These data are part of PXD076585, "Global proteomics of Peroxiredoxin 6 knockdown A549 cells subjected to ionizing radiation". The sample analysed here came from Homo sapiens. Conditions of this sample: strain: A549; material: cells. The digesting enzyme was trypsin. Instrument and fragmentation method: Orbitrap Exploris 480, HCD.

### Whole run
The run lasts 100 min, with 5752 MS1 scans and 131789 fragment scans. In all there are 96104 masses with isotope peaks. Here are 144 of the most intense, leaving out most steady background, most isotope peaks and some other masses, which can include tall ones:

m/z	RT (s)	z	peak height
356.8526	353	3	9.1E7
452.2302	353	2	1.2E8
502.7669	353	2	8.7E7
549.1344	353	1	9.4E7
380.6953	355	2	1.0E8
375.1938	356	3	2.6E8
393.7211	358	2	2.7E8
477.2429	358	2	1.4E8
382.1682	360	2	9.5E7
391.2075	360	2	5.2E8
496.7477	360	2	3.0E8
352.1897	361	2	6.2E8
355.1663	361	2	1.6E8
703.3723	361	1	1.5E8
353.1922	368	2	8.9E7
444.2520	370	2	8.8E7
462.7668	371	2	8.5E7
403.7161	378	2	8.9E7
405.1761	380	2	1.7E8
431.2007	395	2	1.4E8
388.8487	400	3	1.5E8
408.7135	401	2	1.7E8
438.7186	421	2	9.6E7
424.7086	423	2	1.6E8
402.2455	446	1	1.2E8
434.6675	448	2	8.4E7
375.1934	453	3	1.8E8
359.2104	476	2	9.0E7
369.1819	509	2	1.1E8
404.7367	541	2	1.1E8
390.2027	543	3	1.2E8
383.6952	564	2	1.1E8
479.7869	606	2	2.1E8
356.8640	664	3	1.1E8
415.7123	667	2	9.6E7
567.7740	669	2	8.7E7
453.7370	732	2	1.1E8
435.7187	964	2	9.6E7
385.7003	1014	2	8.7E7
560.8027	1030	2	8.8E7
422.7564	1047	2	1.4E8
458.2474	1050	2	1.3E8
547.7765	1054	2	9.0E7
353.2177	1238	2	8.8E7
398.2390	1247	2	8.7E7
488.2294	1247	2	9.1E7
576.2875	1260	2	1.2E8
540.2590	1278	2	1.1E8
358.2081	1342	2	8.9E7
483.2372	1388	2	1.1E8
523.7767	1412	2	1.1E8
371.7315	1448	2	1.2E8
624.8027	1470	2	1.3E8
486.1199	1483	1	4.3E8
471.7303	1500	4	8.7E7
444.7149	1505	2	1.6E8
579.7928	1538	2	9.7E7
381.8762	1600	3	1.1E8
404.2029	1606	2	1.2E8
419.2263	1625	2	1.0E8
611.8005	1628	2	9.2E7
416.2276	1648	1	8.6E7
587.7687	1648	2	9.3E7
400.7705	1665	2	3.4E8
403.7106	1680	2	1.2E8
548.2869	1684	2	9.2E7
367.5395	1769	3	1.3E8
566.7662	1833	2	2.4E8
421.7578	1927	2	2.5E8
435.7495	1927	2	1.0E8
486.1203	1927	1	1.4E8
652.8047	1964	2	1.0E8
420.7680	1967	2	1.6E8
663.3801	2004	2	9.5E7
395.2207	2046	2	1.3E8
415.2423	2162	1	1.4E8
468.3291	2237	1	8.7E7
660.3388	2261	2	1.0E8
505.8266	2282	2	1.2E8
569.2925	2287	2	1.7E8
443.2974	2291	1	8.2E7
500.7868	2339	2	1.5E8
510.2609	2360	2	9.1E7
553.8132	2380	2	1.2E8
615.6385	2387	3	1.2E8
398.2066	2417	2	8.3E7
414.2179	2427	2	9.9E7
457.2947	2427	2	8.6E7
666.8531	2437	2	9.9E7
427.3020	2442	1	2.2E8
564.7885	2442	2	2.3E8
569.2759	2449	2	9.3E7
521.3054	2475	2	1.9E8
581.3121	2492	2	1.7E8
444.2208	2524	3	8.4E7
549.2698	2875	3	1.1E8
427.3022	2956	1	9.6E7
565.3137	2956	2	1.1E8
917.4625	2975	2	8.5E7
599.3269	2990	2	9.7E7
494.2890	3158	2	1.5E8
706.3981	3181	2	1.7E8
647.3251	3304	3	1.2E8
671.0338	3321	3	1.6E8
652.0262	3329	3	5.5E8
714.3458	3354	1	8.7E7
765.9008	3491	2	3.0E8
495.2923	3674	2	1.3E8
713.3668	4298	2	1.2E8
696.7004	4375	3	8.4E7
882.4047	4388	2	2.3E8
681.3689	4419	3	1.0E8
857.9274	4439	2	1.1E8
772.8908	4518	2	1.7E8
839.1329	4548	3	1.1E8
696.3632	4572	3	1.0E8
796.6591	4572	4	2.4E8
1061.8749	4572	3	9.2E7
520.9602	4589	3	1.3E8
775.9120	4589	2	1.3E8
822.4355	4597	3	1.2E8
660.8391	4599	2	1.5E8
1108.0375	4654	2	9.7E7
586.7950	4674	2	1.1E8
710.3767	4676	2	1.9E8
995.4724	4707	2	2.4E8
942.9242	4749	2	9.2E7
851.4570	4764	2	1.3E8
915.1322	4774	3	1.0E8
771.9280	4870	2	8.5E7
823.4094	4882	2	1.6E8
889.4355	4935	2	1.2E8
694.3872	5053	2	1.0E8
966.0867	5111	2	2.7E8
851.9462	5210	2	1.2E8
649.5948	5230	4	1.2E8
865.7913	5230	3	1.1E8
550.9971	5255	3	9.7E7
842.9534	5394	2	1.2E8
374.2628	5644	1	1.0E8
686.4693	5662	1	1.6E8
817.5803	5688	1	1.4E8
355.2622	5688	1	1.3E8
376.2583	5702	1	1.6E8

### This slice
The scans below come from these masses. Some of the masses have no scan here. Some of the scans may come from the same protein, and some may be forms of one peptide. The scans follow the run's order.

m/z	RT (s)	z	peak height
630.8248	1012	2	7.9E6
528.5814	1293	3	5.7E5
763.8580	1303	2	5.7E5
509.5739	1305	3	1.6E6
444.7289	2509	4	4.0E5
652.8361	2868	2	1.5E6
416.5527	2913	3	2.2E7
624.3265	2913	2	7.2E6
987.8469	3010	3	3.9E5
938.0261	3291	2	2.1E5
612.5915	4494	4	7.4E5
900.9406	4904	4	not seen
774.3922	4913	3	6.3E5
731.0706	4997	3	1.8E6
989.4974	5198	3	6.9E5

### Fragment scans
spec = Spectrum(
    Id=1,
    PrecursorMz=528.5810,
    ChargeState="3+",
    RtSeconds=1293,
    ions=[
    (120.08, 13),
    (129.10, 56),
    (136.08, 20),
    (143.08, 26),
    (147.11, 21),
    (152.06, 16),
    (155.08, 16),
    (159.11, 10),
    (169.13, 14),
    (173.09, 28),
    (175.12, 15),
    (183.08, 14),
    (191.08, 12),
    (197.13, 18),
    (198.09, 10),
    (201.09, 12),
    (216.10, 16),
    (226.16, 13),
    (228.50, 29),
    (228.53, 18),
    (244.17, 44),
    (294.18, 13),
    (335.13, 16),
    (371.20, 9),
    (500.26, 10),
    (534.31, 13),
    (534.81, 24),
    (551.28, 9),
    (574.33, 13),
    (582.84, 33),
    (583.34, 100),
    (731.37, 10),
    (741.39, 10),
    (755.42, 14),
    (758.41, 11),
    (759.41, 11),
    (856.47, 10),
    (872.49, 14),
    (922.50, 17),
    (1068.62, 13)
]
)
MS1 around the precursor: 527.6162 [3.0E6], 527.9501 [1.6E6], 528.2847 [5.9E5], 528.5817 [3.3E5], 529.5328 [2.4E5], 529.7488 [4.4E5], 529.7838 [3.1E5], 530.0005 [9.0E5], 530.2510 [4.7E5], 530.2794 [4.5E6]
Suggested sequence: SMSVYC(+57.02)TPNK(+57.02)PSR, 35%; or GPSGHMGREGREGEK, 10%
Another sequence also explains some of the peaks.
From: Sarcoplasmic/endoplasmic reticulum calcium ATPase 2 (ATP2A2, P16615), if the peptide is right
Matched peaks (top candidate): imm(Y) = 136.08, y1 = 175.12, a2 = 191.08, y6 = 755.42, y7 = 856.47

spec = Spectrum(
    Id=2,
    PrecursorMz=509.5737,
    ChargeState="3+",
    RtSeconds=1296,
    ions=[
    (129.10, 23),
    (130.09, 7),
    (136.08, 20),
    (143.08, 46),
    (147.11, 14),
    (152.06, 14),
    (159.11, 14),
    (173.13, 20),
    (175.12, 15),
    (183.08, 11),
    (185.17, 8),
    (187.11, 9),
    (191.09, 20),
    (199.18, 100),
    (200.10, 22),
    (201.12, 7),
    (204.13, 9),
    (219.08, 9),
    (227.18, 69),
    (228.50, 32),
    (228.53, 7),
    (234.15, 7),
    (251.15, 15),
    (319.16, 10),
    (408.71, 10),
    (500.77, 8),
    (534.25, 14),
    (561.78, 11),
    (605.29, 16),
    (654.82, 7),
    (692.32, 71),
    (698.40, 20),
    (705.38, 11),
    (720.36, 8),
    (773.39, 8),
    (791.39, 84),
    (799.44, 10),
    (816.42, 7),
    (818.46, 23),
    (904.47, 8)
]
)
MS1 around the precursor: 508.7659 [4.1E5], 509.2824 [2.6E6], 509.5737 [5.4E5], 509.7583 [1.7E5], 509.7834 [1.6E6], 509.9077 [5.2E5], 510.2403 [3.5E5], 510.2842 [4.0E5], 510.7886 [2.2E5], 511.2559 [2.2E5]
Suggested sequence: SMSVYC(+57.02)TPNKPSR, 90%
From: Sarcoplasmic/endoplasmic reticulum calcium ATPase 2 (ATP2A2, P16615)
Matched peaks: imm(Y) = 136.08, y1 = 175.12, a2 = 191.09, b2 = 219.08, y9++ = 561.78, y11++ = 654.82, y6 = 698.40, y7 = 799.44

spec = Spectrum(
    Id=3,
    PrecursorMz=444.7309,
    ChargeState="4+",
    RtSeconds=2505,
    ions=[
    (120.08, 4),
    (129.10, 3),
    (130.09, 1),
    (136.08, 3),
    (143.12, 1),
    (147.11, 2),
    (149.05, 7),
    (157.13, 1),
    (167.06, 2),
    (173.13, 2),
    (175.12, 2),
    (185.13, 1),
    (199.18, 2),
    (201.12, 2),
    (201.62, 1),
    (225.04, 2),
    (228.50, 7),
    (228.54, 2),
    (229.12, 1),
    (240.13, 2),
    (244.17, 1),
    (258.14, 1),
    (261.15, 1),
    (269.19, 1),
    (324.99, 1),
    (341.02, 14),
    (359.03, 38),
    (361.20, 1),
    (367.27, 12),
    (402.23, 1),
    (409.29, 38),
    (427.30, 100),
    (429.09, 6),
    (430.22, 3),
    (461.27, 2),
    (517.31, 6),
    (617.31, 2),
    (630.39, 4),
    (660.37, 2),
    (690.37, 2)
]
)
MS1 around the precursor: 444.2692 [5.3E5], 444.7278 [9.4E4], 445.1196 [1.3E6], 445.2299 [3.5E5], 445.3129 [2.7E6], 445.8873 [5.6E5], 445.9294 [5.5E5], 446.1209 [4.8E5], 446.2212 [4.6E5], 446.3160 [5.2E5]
Suggested sequence: RC(+57.02)ILPFDKETGFHR, 60%
From: SRA stem-loop-interacting RNA-binding protein, mitochondrial (SLIRP, Q9GZT3), if the peptide is right
Matched peaks: imm(F) = 120.08, y1 = 175.12, a3 = 402.23, b3 = 430.22, y5 = 617.31

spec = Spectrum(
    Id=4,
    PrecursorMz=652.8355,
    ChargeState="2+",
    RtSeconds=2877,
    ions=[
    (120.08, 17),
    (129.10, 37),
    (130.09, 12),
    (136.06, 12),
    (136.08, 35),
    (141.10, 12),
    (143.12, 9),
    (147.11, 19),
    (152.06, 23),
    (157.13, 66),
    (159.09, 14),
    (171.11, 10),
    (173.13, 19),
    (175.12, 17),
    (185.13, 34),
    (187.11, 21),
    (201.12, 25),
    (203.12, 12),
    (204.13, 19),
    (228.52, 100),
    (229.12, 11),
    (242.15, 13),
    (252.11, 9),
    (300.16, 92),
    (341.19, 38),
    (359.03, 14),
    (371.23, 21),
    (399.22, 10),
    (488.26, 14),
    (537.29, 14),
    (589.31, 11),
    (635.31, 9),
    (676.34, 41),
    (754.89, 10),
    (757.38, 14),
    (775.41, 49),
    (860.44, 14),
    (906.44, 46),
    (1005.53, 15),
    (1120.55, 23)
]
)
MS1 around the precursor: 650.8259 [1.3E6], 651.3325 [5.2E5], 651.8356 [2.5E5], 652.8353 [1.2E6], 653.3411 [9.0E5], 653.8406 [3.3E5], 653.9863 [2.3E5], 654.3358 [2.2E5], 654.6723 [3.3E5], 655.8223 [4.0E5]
Suggested sequence: ALDVMVSTFH(+57.02)K, 75%
From: Protein S100-A4 (S100A4, P26447), if the peptide is right
Matched peaks: imm(F) = 120.08, y1-H2O = 129.10, y1-NH3 = 130.09, y1 = 147.11, a2 = 157.13, b2 = 185.13, internal-VS = 187.11, internal-LD-CO = 201.12, internal-LD = 229.12, b3 = 300.16, y2 = 341.19, a4 = 371.23, b4 = 399.22, y3 = 488.26, y4 = 589.31, y5 = 676.34, y6 = 775.41, y7 = 906.44, y8 = 1005.53, y9 = 1120.55

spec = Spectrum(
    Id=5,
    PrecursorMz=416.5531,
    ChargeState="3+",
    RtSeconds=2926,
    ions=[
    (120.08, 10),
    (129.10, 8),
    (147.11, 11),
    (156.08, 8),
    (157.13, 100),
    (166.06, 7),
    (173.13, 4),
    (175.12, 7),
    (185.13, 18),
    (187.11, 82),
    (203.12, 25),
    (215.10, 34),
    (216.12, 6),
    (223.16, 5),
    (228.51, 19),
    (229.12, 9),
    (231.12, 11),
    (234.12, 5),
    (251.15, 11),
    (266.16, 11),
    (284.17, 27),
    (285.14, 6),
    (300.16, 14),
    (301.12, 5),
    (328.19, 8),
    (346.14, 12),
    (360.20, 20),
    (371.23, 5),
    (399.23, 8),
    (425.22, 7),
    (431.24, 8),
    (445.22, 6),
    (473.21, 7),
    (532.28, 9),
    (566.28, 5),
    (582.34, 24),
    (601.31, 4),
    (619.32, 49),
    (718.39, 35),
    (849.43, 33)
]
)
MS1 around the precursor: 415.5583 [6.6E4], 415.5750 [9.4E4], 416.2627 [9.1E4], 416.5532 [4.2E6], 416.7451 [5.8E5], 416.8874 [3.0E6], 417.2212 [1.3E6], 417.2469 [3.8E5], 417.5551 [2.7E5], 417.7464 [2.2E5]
Suggested sequence: ALDVMVSTFHK, 99%
From: Protein S100-A4 (S100A4, P26447)
Matched peaks: imm(F) = 120.08, y1-H2O = 129.10, y1 = 147.11, a2 = 157.13, b2 = 185.13, internal-VS = 187.11, internal-VM-CO = 203.12, internal-DV = 215.10, y3++ = 216.12, internal-LD = 229.12, internal-VM = 231.12, y2-H2O = 266.16, y2 = 284.17, internal-FH = 285.14, b3 = 300.16, internal-LDV = 328.19, internal-DVM = 346.14, a4 = 371.23, b4 = 399.23, y7++ = 425.22, y3 = 431.24, internal-STFH = 473.21, y4 = 532.28, y5-H2O = 601.31, y5 = 619.32, y6 = 718.39, y7 = 849.43

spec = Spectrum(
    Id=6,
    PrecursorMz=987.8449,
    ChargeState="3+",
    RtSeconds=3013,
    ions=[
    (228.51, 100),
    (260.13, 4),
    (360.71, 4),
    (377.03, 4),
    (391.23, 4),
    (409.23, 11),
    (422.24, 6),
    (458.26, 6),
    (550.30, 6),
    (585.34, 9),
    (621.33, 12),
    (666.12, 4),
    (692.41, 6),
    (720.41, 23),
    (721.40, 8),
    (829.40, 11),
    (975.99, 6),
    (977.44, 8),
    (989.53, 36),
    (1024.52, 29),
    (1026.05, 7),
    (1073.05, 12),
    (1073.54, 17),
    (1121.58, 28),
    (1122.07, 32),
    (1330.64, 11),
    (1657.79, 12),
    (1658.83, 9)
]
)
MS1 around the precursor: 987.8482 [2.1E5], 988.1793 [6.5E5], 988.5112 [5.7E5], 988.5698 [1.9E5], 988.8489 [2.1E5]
Suggested sequence: PAGPVQAVPPPPPVPTEPKQPTEEEASSK, 90%
From: Splicing factor 3A subunit 1 (SF3A1, Q15459)
Matched peaks: internal-VPPP = 391.23, b5 = 422.24, b6 = 550.30, internal-PPPPPV = 585.34, b7 = 621.33, a8 = 692.41, b8 = 720.41, y15++ = 829.40, y18++ = 975.99, y9 = 977.44, y19++ = 1024.52, y20++ = 1073.05, y20++ 13C = 1073.54, y21++ = 1121.58, y12 = 1330.64, y15 = 1657.79

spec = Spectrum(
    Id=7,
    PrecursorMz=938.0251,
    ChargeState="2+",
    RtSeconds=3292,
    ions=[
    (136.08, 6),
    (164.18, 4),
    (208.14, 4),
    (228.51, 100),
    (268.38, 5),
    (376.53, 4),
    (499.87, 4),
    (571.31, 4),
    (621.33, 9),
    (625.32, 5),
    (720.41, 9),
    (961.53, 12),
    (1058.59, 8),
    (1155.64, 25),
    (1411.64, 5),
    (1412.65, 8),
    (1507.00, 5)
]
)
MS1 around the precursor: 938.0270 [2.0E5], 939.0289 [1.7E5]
Compared with scan 6, the neutral mass is about 1086.48 Da lighter. Recurring here: that scan's b7 and b8. Moved by the same mass: that scan's y15 to 571.31 (y5 here).
Suggested sequence: PAGPVQAVPPPPPVPTEPK, 90%
From: Splicing factor 3A subunit 1 (SF3A1, Q15459)
Matched peaks: y5 = 571.31, b7 = 621.33, b8 = 720.41, y9 = 961.53, y10 = 1058.59, y11 = 1155.64

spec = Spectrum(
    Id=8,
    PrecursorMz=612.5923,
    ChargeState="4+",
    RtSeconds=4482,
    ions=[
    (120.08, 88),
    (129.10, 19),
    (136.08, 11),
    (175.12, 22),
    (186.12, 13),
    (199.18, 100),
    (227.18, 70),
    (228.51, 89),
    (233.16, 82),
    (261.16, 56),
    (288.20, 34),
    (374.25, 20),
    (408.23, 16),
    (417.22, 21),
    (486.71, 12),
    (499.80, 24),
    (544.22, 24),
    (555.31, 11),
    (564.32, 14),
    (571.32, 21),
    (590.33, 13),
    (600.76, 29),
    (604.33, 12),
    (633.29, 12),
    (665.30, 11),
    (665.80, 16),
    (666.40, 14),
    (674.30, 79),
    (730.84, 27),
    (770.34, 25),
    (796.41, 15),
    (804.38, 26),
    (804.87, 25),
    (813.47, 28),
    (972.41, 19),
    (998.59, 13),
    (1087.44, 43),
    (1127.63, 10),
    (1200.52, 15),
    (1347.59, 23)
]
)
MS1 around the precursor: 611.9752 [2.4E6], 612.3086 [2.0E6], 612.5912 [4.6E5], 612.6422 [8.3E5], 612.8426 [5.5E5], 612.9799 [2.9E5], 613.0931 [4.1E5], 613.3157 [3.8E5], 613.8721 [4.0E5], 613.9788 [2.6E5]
Suggested sequence: AKDIVPGDIVEIAVGDK(+57.02)VPADIR, 20%; or AKDIVPGDIVEIAVGD(+57.02)KVPADIR, 10%; or AKDIVPGDIVE(+57.02)IAVGDKVPADIR, 5%
These differ only in where the modification sits.
From: Sarcoplasmic/endoplasmic reticulum calcium ATPase 2 (ATP2A2, P16615), if the peptide is right
Matched peaks (top candidate): y1 = 175.12, y2 = 288.20, y5 = 571.32, y11-H2O++ = 590.33, b8 = 796.41

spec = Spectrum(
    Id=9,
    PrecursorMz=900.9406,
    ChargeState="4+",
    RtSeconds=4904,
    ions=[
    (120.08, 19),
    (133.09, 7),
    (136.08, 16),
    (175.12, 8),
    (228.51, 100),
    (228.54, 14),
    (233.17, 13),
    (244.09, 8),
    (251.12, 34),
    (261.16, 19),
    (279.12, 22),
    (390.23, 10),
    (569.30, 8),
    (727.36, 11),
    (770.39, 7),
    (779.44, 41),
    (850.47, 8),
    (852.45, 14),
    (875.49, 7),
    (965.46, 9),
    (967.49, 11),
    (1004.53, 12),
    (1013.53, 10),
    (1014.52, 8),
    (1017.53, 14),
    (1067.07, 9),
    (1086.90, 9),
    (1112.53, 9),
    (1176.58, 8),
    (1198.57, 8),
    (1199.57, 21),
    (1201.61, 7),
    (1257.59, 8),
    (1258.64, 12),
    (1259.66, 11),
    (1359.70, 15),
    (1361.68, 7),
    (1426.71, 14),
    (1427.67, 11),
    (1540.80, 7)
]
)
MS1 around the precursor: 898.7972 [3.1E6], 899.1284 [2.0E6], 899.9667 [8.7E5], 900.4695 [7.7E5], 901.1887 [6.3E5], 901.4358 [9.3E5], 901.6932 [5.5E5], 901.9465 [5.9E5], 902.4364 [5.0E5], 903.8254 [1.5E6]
Suggested sequence: MFILDRVEGDTC(+57.02)SLNEFTITGSTYAPIGEVHK, 90%
From: Sarcoplasmic/endoplasmic reticulum calcium ATPase 2 (ATP2A2, P16615)
Matched peaks: imm(F) = 120.08, imm(Y) = 136.08, internal-FI-CO = 233.17, internal-NE = 244.09, a2 = 251.12, internal-FI = 261.16, b2 = 279.12, y7++ = 390.23, y5 = 569.30, y7 = 779.44, y8 = 850.47, y16-NH3++ = 852.45, b7 = 875.49, b8 = 1004.53, y9 = 1013.53, b19-H2O++ = 1112.53, b10 = 1176.58, y11 = 1201.61, y12 = 1258.64, y13 = 1359.70

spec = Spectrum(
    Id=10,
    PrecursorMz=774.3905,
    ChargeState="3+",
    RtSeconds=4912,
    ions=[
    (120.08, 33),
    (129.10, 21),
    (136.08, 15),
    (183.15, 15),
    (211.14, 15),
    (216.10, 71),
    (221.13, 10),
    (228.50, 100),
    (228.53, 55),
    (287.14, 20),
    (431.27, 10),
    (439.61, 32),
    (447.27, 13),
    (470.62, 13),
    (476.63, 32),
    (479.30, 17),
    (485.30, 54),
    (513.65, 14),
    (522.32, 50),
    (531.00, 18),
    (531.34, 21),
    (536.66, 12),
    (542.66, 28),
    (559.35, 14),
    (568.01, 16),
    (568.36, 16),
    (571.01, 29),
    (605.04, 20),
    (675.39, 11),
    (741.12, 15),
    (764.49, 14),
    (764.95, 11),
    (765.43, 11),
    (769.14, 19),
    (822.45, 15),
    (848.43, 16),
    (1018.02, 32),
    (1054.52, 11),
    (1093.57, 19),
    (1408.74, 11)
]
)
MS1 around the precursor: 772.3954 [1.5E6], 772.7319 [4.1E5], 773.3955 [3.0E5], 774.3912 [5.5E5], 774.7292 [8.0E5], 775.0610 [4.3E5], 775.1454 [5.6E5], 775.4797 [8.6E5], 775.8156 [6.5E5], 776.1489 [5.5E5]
Suggested sequence: SQAPLESSLDSLGDVFLDSGRK, 90%
From: Nuclear mitotic apparatus protein 1 (NUMA1, Q14980)
Matched peaks: imm(F) = 120.08, y1-H2O = 129.10, b2 = 216.10, b3 = 287.14, y4 = 447.27, y7 = 822.45, y16++ = 848.43, y19++ = 1018.02, y10 = 1093.57

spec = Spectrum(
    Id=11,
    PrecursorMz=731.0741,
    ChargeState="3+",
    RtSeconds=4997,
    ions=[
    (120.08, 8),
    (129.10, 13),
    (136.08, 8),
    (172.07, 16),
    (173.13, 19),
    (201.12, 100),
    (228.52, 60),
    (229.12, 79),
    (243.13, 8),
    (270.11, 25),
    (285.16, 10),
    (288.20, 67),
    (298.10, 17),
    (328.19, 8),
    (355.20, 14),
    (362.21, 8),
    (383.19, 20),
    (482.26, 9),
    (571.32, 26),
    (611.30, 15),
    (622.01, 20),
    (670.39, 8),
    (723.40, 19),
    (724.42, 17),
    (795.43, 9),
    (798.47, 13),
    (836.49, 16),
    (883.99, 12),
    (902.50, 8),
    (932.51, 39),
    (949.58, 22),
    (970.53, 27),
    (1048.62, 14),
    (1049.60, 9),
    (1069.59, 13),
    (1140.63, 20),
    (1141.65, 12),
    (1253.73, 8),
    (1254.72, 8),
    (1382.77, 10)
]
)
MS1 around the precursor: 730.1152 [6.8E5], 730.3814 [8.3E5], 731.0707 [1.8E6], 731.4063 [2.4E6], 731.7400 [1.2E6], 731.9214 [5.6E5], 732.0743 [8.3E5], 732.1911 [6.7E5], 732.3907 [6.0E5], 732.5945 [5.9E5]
Suggested sequence: DIVPGDIVEIAVGDKVPADIR, 99%
From: Sarcoplasmic/endoplasmic reticulum calcium ATPase 2 (ATP2A2, P16615)
Matched peaks: a2 = 201.12, b2 = 229.12, internal-EI = 243.13, internal-PGD = 270.11, y2 = 288.20, b3 = 328.19, internal-PGDI = 383.19, b5 = 482.26, y5 = 571.32, internal-PGDIVE = 611.30, y18+++ = 622.01, y6 = 670.39, y7 = 798.47, y17++ = 883.99, y18++ = 932.51, y9 = 970.53, y10 = 1069.59, y11 = 1140.63, y12 = 1253.73, y13 = 1382.77

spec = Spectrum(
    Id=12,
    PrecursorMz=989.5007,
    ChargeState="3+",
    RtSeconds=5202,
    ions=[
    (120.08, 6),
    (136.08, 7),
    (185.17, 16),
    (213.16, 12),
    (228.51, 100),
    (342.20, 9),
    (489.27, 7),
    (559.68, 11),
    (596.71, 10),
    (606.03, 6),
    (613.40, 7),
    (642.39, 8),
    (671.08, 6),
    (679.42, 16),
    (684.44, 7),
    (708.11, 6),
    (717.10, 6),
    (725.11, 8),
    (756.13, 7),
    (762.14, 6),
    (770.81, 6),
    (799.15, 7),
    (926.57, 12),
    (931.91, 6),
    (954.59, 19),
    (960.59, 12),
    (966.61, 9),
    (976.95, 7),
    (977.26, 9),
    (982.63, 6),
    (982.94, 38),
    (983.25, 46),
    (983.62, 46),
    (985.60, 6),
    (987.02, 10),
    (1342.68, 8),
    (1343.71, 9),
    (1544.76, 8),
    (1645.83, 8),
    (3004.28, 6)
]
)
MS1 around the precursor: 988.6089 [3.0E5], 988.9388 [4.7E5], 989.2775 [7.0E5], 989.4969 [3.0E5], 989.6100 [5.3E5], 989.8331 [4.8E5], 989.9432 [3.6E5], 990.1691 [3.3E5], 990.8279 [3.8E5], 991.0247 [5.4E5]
Suggested sequence: IVEFLQSFDEITAMTGDGVNDAPALK(+57.02)K, 35%
From: Sarcoplasmic/endoplasmic reticulum calcium ATPase 2 (ATP2A2, P16615), if the peptide is right
Matched peaks: imm(F) = 120.08, a2 = 185.17, b2 = 213.16, b3 = 342.20, b4 = 489.27, y5 = 613.40, y6 = 684.44, y13 = 1342.68, y15 = 1544.76, y16 = 1645.83

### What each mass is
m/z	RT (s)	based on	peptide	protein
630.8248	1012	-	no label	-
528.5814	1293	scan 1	SMSVYC(+57.02)TPNK(+57.02)PSR (only a guess)	ATP2A2, if the peptide is right
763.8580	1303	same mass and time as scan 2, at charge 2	SMSVYC(+57.02)TPNKPSR	ATP2A2
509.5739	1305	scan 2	SMSVYC(+57.02)TPNKPSR	ATP2A2
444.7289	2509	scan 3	RC(+57.02)ILPFDKETGFHR (uncertain)	SLIRP, if the peptide is right
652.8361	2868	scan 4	ALDVMVSTFH(+57.02)K (uncertain)	S100A4, if the peptide is right
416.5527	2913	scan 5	ALDVMVSTFHK	S100A4
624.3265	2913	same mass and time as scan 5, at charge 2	ALDVMVSTFHK	S100A4
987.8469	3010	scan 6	PAGPVQAVPPPPPVPTEPKQPTEEEASSK	SF3A1
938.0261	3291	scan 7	PAGPVQAVPPPPPVPTEPK	SF3A1
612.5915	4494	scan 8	AKDIVPGDIVEIAVGDK(+57.02)VPADIR (only a guess)	ATP2A2, if the peptide is right
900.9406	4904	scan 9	MFILDRVEGDTC(+57.02)SLNEFTITGSTYAPIGEVHK	ATP2A2
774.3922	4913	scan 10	SQAPLESSLDSLGDVFLDSGRK	NUMA1
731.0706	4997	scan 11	DIVPGDIVEIAVGDKVPADIR	ATP2A2
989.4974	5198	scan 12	IVEFLQSFDEITAMTGDGVNDAPALK(+57.02)K (only a guess)	ATP2A2, if the peptide is right

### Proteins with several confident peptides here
- Scans 2, 9 and 11: 3 peptides of Sarcoplasmic/endoplasmic reticulum calcium ATPase 2 (ATP2A2, P16615). These scans cover residues 144-164, 366-397 and 493-505 of its 1042 residues. Scans 1, 8 and 12 may belong here too.
- Scans 6 and 7: 2 peptides of Splicing factor 3A subunit 1 (SF3A1, Q15459). These scans cover residues 2-30 of its 793 residues.